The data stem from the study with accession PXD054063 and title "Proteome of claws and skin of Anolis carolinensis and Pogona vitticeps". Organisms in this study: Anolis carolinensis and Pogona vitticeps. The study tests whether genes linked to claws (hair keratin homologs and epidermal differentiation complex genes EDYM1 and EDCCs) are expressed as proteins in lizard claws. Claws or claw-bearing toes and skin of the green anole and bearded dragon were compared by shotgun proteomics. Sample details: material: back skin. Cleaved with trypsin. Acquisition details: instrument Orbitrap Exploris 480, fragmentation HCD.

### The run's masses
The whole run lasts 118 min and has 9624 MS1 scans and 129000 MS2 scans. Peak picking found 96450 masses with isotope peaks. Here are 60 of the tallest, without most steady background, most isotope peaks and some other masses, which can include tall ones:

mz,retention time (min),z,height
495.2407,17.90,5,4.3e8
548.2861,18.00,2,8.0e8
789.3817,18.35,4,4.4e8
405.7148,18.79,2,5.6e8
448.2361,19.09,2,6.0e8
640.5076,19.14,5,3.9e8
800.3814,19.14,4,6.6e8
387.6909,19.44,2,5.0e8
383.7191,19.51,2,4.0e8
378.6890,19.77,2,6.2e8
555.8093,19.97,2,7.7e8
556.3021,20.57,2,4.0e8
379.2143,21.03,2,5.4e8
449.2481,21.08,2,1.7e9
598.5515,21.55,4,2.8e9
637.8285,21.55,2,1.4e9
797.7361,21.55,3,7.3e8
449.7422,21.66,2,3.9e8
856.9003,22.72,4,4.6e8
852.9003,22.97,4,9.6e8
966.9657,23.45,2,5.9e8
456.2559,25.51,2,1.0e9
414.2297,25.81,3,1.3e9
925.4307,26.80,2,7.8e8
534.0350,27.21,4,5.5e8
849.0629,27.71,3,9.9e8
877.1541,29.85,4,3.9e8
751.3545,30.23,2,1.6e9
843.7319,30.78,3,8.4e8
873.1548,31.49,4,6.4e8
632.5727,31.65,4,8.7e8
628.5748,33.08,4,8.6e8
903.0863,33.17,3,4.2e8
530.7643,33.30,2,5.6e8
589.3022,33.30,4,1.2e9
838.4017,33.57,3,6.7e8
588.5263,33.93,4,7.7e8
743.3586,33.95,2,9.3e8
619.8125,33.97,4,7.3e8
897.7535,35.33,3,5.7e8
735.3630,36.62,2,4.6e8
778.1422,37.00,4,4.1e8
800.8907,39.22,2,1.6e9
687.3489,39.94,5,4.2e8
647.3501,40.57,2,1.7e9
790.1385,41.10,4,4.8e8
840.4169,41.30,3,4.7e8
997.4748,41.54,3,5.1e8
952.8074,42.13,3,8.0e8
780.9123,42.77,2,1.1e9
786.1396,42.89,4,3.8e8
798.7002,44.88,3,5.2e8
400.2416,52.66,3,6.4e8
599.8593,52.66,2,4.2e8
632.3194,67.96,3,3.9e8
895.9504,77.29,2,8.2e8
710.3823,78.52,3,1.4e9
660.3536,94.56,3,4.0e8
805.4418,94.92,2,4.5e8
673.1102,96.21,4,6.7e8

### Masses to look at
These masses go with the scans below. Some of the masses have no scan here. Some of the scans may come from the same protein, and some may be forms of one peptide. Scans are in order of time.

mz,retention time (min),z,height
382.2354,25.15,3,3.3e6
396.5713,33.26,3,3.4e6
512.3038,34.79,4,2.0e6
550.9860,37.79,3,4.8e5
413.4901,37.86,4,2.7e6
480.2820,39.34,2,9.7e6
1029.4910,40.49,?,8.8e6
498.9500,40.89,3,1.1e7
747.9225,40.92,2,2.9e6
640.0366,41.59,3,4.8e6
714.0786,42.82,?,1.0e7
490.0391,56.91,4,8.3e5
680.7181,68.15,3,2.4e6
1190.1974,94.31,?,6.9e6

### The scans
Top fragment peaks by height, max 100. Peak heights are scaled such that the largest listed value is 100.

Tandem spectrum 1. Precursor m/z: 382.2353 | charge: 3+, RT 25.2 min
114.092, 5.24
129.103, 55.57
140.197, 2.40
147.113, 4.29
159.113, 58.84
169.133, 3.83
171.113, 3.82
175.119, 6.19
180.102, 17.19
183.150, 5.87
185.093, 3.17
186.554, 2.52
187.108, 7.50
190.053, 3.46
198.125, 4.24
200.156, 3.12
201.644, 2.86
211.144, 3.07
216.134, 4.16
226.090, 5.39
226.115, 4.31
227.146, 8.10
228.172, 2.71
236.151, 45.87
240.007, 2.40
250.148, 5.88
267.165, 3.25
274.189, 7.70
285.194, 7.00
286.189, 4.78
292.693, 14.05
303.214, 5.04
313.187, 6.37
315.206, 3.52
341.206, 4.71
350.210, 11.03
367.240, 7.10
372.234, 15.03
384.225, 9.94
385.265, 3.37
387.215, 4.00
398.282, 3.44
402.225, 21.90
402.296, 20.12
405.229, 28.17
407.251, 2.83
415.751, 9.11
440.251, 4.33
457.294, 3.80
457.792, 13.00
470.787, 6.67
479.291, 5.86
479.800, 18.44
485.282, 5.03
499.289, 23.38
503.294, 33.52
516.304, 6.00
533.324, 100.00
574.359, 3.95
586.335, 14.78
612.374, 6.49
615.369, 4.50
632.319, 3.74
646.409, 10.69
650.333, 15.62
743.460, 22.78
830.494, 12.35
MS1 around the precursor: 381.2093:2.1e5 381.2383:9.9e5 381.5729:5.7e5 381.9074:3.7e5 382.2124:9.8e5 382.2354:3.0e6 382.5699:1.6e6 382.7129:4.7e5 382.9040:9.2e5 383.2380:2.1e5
Fragment assignments:
  147.113 y1
  303.214 y2
  201.644 y3²⁺
  533.324 y4
  267.165 y4²⁺
  646.409 y5
  743.460 y6
  372.234 y6²⁺
  830.494 y7
  415.751 y7²⁺
  479.800 y8²⁺
  187.108 b2
  315.206 b3
  499.289 b5
  250.148 b5²⁺
  612.374 b6
  129.103 y1-H2O
  286.189 y2-NH3
  384.225 b4-H2O
  159.113 a2
  183.150 internal PI-CO
  185.093 internal SP
  198.125 internal KS-H2O
  211.144 internal PI
  216.134 internal KS
  228.172 internal VK
  313.187 internal KSP
Likeliest peptide: SVKSPIMVRK, very strong
From: Titin (TTN, A0ABM5EUM0)

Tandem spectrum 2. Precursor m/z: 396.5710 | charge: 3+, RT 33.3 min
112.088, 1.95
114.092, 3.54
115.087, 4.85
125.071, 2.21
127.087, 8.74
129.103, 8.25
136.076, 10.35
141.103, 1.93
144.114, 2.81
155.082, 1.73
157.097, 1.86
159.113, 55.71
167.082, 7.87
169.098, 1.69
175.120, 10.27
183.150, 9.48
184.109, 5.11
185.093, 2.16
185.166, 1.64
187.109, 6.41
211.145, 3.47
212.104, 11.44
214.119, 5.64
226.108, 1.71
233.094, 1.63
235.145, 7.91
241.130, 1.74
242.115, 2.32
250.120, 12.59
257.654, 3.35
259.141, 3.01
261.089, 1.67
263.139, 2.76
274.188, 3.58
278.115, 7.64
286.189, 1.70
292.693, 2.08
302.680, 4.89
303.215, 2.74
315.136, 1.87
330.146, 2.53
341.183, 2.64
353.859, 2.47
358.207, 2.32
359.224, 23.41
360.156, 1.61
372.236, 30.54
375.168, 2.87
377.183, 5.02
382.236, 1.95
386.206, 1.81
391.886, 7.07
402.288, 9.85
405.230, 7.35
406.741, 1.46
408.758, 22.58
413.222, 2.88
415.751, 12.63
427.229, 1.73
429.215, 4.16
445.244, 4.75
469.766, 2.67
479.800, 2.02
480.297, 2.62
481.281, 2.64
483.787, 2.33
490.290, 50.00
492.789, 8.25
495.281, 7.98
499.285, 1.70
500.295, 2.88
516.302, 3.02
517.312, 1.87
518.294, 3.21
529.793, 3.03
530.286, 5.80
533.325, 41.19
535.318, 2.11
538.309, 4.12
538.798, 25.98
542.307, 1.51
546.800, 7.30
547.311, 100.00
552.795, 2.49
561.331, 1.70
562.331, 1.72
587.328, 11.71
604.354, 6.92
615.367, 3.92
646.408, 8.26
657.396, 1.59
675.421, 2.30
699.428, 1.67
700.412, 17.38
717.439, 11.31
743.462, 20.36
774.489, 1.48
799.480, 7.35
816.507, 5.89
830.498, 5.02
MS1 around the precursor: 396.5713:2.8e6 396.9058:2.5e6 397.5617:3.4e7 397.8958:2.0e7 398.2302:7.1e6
Relative to scan 1, the neutral mass is about 43.01 Da heavier. The peaks in common include that scan's b2, y2, y4, y5, y6, y6²⁺, y7 and y7²⁺. Shifted by that mass: scan 1's b3 to 358.207.
Fragment assignments:
  303.215 y2
  402.288 y3
  533.325 y4
  646.408 y5
  743.462 y6
  372.236 y6²⁺
  830.498 y7
  415.751 y7²⁺
  187.109 b2
  358.207 b3
  445.244 b4
  129.103 y1-H2O
  286.189 y2-NH3
  516.302 y4-NH3
  406.741 y7-H2O²⁺
  492.789 y8-NH3²⁺
  169.098 b2-H2O
  341.183 b3-NH3
  427.229 b4-H2O
  214.119 b4-H2O²⁺
  263.139 b5-NH3²⁺
  159.113 a2
  429.215 internal SPIM
  112.088 R-NH3 immonium
Likeliest peptide: SVK(carb)SPIMVRK, weak; else (carb)-SVKSPIMVRK, very weak
The site of the modification is ambiguous.
From: Titin (TTN, A0ABM5EUM0)

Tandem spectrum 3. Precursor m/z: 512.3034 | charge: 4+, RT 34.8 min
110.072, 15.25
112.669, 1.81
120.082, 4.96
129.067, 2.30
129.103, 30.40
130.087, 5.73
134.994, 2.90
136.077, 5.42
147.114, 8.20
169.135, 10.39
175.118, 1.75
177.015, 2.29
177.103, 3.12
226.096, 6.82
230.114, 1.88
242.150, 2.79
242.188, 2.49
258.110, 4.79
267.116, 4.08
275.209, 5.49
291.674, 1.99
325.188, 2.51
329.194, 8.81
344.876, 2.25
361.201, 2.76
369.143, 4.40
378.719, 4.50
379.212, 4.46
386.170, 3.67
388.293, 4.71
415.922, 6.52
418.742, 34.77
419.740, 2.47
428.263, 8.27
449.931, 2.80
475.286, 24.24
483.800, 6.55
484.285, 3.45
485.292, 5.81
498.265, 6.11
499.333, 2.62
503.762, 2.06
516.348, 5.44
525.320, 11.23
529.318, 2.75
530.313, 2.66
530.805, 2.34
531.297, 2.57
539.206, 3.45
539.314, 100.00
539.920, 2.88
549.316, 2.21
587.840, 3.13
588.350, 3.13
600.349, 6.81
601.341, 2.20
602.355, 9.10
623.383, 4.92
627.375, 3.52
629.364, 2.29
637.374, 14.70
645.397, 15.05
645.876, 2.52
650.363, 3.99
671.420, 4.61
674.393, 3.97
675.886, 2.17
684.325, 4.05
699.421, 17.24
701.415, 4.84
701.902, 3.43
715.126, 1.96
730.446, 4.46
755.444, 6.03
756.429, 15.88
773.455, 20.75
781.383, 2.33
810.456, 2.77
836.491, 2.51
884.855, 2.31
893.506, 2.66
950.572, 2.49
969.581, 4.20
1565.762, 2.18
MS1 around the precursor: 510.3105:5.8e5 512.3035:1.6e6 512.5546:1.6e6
Fragment assignments:
  147.114 y1
  275.209 y2
  388.293 y3
  516.348 y4
  645.397 y5
  773.455 y6
  969.581 y8
  485.292 y8²⁺
  549.316 y9²⁺
  674.393 y11²⁺
  449.931 y11³⁺
  329.194 b3
  428.263 b4
  600.349 b6
  699.421 b7
  418.742 b8²⁺
  475.286 b9²⁺
  539.314 b10²⁺
  587.840 b11²⁺
  637.374 b12²⁺
  129.103 y1-H2O
  130.087 y1-NH3
  755.444 y6-H2O
  756.429 y6-NH3
  378.719 y6-NH3²⁺
  291.674 b6-H2O²⁺
  530.313 b10-H2O²⁺
  530.805 b10-NH3²⁺
  671.420 a7
  230.114 internal QE-CO
  242.150 internal IQ
  242.188 internal IK
  258.110 internal QE
  325.188 internal QPV
  379.212 internal HIQ
  386.170 internal QEQ
  110.072 H immonium
Likeliest peptide: RTAVTAVHIQPVQEQIKK, very strong
From: Titin (TTN, A0ABM5EUM0)

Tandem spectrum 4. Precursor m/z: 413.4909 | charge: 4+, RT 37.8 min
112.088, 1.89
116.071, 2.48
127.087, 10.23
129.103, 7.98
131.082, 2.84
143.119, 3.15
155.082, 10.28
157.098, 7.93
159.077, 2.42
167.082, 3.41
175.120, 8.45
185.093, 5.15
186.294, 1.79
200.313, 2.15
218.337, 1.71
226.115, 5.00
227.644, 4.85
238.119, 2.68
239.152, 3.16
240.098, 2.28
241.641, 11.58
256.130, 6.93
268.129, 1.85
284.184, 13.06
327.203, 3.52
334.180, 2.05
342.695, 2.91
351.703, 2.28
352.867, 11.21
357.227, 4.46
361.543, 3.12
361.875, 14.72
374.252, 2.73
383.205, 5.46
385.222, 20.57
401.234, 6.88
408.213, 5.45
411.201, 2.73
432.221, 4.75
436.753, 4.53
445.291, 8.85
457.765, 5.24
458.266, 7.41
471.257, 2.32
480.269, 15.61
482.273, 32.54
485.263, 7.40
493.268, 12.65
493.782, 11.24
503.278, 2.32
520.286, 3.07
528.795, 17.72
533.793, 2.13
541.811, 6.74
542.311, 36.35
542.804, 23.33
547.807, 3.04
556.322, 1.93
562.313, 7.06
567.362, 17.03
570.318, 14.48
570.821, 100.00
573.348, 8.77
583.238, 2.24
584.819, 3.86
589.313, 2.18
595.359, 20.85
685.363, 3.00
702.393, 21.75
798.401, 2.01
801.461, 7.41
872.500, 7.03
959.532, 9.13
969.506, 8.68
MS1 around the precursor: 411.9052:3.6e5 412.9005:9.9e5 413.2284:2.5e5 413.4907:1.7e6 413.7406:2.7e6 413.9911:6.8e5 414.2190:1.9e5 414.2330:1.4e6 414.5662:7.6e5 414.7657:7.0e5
Fragment assignments:
  175.120 y1
  374.252 y3
  445.291 y4
  573.348 y5
  702.393 y6
  351.703 y6²⁺
  801.461 y7
  401.234 y7²⁺
  872.500 y8
  436.753 y8²⁺
  959.532 y9
  480.269 y9²⁺
  528.795 y10²⁺
  352.867 y10³⁺
  385.222 b3
  482.273 b4
  241.641 b4²⁺
  595.359 b5
  556.322 y5-NH3
  685.363 y6-NH3
  342.695 y6-H2O²⁺
  520.286 y10-NH3²⁺
  239.152 b2-NH3
  357.227 a3
  567.362 a5
  238.119 internal PSA-H2O
  256.130 internal PSA
  383.205 internal REP
  112.088 R-NH3 immonium
Likeliest peptide: VREPLPSAVEQAAKR, very strong
From: Titin (TTN, A0ABM5EUM0)

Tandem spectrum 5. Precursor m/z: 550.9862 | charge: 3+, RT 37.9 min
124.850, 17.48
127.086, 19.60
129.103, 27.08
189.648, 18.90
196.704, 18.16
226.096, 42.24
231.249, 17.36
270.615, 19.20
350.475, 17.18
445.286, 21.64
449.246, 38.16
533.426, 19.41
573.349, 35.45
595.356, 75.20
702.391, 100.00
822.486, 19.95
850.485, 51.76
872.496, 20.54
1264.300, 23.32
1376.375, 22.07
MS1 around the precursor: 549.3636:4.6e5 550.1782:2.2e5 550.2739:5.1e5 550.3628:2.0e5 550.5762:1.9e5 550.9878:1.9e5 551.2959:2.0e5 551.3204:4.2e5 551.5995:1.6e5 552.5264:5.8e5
Same neutral mass as scan 4, at another charge and at about the same time. Shared peaks include that scan's b5, y4, y5, y6 and y8.
Fragment assignments:
  445.286 y4
  573.349 y5
  702.391 y6
  872.496 y8
  595.356 b5
  850.485 b8
  822.486 a8
Likeliest peptide: VREPLPSAVEQAAKR, strong
From: Titin (TTN, A0ABM5EUM0)

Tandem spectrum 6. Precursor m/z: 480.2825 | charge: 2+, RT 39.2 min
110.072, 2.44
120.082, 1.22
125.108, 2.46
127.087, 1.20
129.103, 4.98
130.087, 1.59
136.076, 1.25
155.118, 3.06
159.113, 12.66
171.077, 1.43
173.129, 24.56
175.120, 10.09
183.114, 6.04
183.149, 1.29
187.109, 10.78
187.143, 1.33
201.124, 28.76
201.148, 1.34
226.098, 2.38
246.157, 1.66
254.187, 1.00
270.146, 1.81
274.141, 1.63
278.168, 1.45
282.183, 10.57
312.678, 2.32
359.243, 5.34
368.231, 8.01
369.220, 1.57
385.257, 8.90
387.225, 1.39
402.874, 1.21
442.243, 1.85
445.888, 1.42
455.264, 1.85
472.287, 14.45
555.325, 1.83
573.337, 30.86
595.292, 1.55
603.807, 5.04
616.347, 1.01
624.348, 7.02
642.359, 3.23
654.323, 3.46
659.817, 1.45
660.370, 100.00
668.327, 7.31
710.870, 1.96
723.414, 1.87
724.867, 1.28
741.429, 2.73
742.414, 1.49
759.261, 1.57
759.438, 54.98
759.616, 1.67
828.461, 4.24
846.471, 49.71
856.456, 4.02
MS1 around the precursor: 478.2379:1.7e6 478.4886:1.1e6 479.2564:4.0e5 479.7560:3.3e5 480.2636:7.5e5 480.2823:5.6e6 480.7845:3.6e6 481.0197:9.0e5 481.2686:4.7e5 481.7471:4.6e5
Fragment assignments:
  175.120 y1
  385.257 y3
  472.287 y4
  573.337 y5
  660.370 y6
  759.438 y7
  846.471 y8
  201.124 b2
  387.225 b4
  368.231 y3-NH3
  455.264 y4-NH3
  555.325 y5-H2O
  278.168 y5-H2O²⁺
  642.359 y6-H2O
  741.429 y7-H2O
  742.414 y7-NH3
  828.461 y8-H2O
  183.114 b2-H2O
  282.183 b3-H2O
  173.129 a2
  159.113 internal SV-CO
  187.109 internal SV
  274.141 internal SVS
Likeliest peptide: LSVSTSPIR, very strong
From: Titin (TTN, A0ABM5EUM0)

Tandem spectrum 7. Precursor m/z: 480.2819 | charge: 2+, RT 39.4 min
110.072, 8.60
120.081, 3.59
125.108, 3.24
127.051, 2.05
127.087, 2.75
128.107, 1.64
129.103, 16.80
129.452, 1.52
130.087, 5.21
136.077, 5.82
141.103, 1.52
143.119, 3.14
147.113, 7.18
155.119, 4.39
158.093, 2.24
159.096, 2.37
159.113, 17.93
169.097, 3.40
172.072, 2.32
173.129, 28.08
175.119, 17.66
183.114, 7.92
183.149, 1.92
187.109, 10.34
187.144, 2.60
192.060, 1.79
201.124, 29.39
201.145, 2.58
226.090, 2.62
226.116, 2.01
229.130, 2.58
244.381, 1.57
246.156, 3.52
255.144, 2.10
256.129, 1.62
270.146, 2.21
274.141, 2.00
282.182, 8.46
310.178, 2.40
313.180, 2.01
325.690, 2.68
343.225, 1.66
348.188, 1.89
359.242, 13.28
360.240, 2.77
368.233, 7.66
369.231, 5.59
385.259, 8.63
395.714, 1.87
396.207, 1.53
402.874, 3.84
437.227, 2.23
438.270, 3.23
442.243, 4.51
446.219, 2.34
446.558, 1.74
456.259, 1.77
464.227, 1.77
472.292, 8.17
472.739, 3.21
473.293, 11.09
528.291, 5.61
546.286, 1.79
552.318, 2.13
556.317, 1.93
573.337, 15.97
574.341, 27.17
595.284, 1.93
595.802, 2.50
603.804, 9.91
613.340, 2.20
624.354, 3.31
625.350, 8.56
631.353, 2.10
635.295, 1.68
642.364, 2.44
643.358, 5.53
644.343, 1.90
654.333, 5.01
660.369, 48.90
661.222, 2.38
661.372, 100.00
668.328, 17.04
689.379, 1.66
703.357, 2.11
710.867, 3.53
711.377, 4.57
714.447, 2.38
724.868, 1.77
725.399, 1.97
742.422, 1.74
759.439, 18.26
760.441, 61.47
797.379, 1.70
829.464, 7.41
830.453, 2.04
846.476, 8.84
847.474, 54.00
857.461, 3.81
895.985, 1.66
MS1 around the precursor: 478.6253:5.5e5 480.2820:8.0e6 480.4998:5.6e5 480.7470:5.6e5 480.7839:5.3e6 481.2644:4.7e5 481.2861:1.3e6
Same precursor as scan 6 and at about the same time. Recurring here: that scan's b2, y1, y3, y4, y5, y6, y7 and y8.
Fragment assignments:
  175.119 y1
  385.259 y3
  472.292 y4
  573.337 y5
  660.369 y6
  759.439 y7
  846.476 y8
  201.124 b2
  158.093 y1-NH3
  368.233 y3-NH3
  642.364 y6-H2O
  183.114 b2-H2O
  282.182 b3-H2O
  173.129 a2
  256.129 internal SVS-H2O
  274.141 internal SVS
Likeliest peptide: LSVSTSPIR, very strong
From: Titin (TTN, A0ABM5EUM0)

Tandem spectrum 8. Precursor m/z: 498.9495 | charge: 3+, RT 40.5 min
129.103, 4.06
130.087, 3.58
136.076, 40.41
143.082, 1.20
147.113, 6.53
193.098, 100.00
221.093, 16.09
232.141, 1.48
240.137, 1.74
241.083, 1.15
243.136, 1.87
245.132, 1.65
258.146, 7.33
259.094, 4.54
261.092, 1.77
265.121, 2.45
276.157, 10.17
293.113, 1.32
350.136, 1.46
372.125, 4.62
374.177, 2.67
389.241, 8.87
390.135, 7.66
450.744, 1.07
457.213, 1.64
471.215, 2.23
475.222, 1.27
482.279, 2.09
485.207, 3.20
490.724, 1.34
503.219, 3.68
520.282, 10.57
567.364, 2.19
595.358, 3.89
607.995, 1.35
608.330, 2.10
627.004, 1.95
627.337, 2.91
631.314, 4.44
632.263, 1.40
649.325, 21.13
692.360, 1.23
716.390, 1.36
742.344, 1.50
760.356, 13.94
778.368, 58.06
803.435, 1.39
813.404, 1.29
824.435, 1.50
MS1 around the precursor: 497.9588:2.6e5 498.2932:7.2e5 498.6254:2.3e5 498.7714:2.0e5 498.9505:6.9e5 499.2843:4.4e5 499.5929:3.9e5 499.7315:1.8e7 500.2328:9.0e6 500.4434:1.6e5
Compared with scan 4, this peptide measures about 156.11 Da lighter. Shared peaks include that scan's b4 and b5. Shifted by that mass, divided by the ion's charge: that scan's y8 to 716.390 (y7 here), y9 to 803.435 (y8 here), y10²⁺ to 450.744 (y9²⁺ here).
Fragment assignments:
  147.113 y1
  716.390 y7
  803.435 y8
  450.744 y9²⁺
  482.279 b4
  595.358 b5
  129.103 y1-H2O
  130.087 y1-NH3
  627.337 y6-H2O
  567.364 a5
Likeliest peptide: VREPLPSAVEQAAK, strong
From: Titin (TTN, A0ABM5EUM0)
Further peaks fit a co-eluting peptide: GYEEMLEK (2+), giving b2 221.093, y2 276.157, b3 350.136, y3 389.241, y4 520.282, y5 649.325, y6 778.368

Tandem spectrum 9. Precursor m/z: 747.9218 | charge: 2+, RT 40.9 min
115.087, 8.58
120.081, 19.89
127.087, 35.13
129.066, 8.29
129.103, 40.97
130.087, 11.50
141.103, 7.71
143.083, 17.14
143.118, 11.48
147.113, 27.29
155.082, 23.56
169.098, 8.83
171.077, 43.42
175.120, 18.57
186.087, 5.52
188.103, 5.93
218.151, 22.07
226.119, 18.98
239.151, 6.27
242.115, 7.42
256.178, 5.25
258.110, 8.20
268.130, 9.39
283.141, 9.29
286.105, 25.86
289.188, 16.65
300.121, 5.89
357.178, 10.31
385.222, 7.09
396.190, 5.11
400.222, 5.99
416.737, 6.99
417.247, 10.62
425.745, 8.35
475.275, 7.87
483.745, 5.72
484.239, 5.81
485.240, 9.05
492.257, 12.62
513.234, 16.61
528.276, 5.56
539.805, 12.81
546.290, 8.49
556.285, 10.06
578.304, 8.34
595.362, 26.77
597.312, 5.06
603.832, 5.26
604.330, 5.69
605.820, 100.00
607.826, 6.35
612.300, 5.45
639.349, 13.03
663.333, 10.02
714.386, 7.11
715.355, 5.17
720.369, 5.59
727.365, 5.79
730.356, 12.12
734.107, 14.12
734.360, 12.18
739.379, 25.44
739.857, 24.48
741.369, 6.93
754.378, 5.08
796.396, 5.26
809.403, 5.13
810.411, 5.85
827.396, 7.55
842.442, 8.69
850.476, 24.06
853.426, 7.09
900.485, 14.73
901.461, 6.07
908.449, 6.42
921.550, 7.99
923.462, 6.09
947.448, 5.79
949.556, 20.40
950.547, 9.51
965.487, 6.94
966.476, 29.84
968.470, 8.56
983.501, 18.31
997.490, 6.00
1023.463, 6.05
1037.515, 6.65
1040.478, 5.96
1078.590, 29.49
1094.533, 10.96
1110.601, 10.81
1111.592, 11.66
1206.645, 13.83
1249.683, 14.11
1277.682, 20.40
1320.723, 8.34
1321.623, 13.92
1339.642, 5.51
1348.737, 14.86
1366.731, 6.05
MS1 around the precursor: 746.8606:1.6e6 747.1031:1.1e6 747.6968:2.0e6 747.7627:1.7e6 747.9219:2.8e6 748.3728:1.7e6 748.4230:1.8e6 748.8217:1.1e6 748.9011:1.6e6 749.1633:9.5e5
Relative to scan 4, this peptide measures about 156.11 Da lighter. Shared peaks include that scan's b3 and b5. Moved by the same mass: that scan's y3 to 218.151 (y2 here), y4 to 289.188 (y3 here), y5 to 417.247 (y4 here), y6 to 546.290 (y5 here).
Fragment assignments:
  147.113 y1
  218.151 y2
  289.188 y3
  417.247 y4
  546.290 y5
  900.485 y9
  1110.601 y11
  256.178 b2
  385.222 b3
  595.362 b5
  850.476 b8
  425.745 b8²⁺
  949.556 b9
  475.275 b9²⁺
  1078.590 b10
  539.805 b10²⁺
  1206.645 b11
  603.832 b11²⁺
  1277.682 b12
  639.349 b12²⁺
  1348.737 b13
  129.103 y1-H2O
  130.087 y1-NH3
  400.222 y4-NH3
  528.276 y5-H2O
  239.151 b2-NH3
  416.737 b8-H2O²⁺
  921.550 a9
  357.178 internal VEQ
  484.239 internal PSAVE
  612.300 internal PSAVEQ
  604.330 b11²⁺ isotope
Likeliest peptide: VREPLPSAVEQAAK, very strong
From: Titin (TTN, A0ABM5EUM0)

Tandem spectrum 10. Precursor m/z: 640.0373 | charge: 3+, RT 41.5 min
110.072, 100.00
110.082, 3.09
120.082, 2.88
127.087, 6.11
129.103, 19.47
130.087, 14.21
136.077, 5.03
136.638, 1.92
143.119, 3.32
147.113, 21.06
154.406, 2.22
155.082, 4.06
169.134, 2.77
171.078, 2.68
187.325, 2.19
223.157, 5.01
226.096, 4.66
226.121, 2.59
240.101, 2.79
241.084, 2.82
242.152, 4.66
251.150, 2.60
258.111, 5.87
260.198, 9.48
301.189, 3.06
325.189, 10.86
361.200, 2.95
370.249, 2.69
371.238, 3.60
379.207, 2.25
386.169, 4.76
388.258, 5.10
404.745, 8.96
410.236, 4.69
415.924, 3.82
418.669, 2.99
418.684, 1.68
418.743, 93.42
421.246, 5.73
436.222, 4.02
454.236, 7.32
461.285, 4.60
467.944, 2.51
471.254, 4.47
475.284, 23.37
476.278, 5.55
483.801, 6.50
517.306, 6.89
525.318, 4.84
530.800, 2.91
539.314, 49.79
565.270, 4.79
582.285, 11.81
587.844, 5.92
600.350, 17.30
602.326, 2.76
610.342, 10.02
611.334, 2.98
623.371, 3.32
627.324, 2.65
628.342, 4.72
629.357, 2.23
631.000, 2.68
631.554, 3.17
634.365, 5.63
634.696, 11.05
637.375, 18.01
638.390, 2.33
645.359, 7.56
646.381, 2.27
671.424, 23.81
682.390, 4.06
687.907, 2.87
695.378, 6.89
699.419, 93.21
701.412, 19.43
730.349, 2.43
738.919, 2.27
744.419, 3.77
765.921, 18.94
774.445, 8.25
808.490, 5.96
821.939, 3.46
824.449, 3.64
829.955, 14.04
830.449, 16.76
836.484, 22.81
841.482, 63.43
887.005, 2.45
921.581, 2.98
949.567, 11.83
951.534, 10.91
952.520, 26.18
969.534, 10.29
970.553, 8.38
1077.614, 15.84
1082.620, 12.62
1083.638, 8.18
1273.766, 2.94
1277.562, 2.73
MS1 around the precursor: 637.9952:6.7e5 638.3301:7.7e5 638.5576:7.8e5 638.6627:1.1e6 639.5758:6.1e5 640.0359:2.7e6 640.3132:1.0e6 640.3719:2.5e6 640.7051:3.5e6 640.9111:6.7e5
Compared with scan 3, this peptide measures about 128.09 Da lighter. Recurring here: that scan's b6, b7, b8²⁺, b9²⁺, b10²⁺, b11²⁺, b12²⁺ and y1. Shifted by that mass: that scan's y3 to 260.198 (y2 here), y4 to 388.258 (y3 here), y5 to 517.306 (y4 here), y6 to 645.359 (y5 here), y8 to 841.482 (y7 here).
Fragment assignments:
  147.113 y1
  260.198 y2
  388.258 y3
  517.306 y4
  645.359 y5
  744.419 y6
  841.482 y7
  421.246 y7²⁺
  969.534 y8
  1082.620 y9
  610.342 y10²⁺
  600.350 b6
  699.419 b7
  836.484 b8
  418.743 b8²⁺
  949.567 b9
  475.284 b9²⁺
  1077.614 b10
  539.314 b10²⁺
  587.844 b11²⁺
  637.375 b12²⁺
  701.412 b13²⁺
  765.921 b14²⁺
  829.955 b15²⁺
  129.103 y1-H2O
  130.087 y1-NH3
  370.249 y3-H2O
  628.342 y5-NH3
  824.449 y7-NH3
  951.534 y8-H2O
  952.520 y8-NH3
  682.390 b7-NH3
  530.800 b10-NH3²⁺
  671.424 a7
  634.365 prec-NH3³⁺
  223.157 internal HI-CO
  226.121 internal QP
  240.101 internal QE-H2O
  242.152 internal IQ
  251.150 internal HI
  258.111 internal QE
  325.189 internal QPV
  379.207 internal HIQ
  386.169 internal QEQ
  695.378 internal PVQEQI
  110.072 H immonium
  634.696 prec-NH3³⁺ isotope
Likeliest peptide: RTAVTAVHIQPVQEQIK, very strong
From: Titin (TTN, A0ABM5EUM0)

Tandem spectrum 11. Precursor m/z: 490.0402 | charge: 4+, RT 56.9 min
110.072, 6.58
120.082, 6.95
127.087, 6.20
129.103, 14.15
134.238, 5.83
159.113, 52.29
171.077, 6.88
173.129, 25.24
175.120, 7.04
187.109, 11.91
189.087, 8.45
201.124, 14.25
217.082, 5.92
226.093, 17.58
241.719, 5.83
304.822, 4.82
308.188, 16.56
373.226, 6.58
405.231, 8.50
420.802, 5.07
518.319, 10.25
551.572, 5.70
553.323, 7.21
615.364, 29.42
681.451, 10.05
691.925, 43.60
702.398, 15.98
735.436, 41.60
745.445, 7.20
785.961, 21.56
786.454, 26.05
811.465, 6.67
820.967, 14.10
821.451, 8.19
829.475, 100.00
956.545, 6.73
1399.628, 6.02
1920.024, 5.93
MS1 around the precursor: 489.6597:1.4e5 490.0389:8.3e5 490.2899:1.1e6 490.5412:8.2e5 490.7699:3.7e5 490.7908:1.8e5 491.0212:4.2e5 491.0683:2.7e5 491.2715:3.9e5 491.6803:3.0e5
Fragment assignments:
  175.120 y1
  405.231 y3
  518.319 y4
  615.364 y5
  308.188 y5²⁺
  702.398 y6
  691.925 y12²⁺
  735.436 y13²⁺
  785.961 y14²⁺
  829.475 y15²⁺
  553.323 y15³⁺
  201.124 b2
  820.967 y15-NH3²⁺
  173.129 a2
  159.113 internal SV-CO
  171.077 internal ST-H2O
  187.109 internal SV
  189.087 internal ST
Likeliest peptide: LSVSTSPIRSVKSPIMVR, very strong
From: Titin (TTN, A0ABM5EUM0)

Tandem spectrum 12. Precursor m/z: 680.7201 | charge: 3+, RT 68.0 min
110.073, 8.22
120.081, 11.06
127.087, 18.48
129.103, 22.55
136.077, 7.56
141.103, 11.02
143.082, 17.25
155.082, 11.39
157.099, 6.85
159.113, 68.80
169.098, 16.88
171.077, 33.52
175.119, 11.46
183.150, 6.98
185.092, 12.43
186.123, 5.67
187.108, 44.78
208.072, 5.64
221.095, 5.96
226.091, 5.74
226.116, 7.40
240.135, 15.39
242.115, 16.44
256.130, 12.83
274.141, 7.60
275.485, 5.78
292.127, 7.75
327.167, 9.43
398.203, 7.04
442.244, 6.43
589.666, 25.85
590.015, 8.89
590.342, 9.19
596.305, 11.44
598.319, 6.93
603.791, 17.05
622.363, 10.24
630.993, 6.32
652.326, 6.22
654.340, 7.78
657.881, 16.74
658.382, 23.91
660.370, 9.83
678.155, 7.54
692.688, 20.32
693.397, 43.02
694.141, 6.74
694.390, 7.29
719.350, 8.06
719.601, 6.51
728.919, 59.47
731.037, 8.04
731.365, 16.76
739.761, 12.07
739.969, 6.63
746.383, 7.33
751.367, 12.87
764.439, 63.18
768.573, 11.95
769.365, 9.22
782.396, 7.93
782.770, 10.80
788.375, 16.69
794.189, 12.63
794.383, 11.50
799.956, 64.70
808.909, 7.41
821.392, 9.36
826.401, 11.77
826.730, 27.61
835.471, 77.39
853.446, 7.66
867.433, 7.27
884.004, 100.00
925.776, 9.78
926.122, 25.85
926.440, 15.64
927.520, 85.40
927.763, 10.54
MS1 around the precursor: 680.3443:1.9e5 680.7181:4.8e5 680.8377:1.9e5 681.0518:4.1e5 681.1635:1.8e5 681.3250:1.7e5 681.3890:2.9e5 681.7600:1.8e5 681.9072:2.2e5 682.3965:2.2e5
Fragment assignments:
  175.119 y1
  660.370 y6
  622.363 y12²⁺
  657.881 y13²⁺
  693.397 y14²⁺
  728.919 y15²⁺
  764.439 y16²⁺
  799.956 y17²⁺
  835.471 y18²⁺
  884.004 y19²⁺
  589.666 y19³⁺
  927.520 y20²⁺
  187.108 b2
  274.141 b3
  169.098 b2-H2O
  256.130 b3-H2O
  159.113 a2
  143.082 internal AA
  157.099 internal SP-CO
  185.092 internal SP
  240.135 internal PAA
  327.167 internal SPAA
  658.382 y13²⁺ isotope
Likeliest peptide: SVSPAAAAAAAGRLSVSTSPIR, strong
From: Titin (TTN, A0ABM5EUM0)

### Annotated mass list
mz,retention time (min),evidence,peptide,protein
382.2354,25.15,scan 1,SVKSPIMVRK,TTN
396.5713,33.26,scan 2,SVK(carb)SPIMVRK (site uncertain),TTN
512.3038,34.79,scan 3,RTAVTAVHIQPVQEQIKK,TTN
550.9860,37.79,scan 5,VREPLPSAVEQAAKR,TTN
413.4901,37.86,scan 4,VREPLPSAVEQAAKR,TTN
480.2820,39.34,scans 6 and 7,LSVSTSPIR,TTN
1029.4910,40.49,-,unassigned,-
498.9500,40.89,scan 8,VREPLPSAVEQAAK,TTN
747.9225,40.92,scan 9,VREPLPSAVEQAAK,TTN
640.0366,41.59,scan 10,RTAVTAVHIQPVQEQIK,TTN
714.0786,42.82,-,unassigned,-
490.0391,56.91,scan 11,LSVSTSPIRSVKSPIMVR,TTN
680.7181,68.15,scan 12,SVSPAAAAAAAGRLSVSTSPIR,TTN
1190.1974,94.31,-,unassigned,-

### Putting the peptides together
- Scans 1, 2, 3, 4, 5, 6, 7, 8, 9, 10, 11 and 12: 8 peptides of Titin (TTN, A0ABM5EUM0). These scans cover residues 309-340 and 448-479 of its 35318 residues.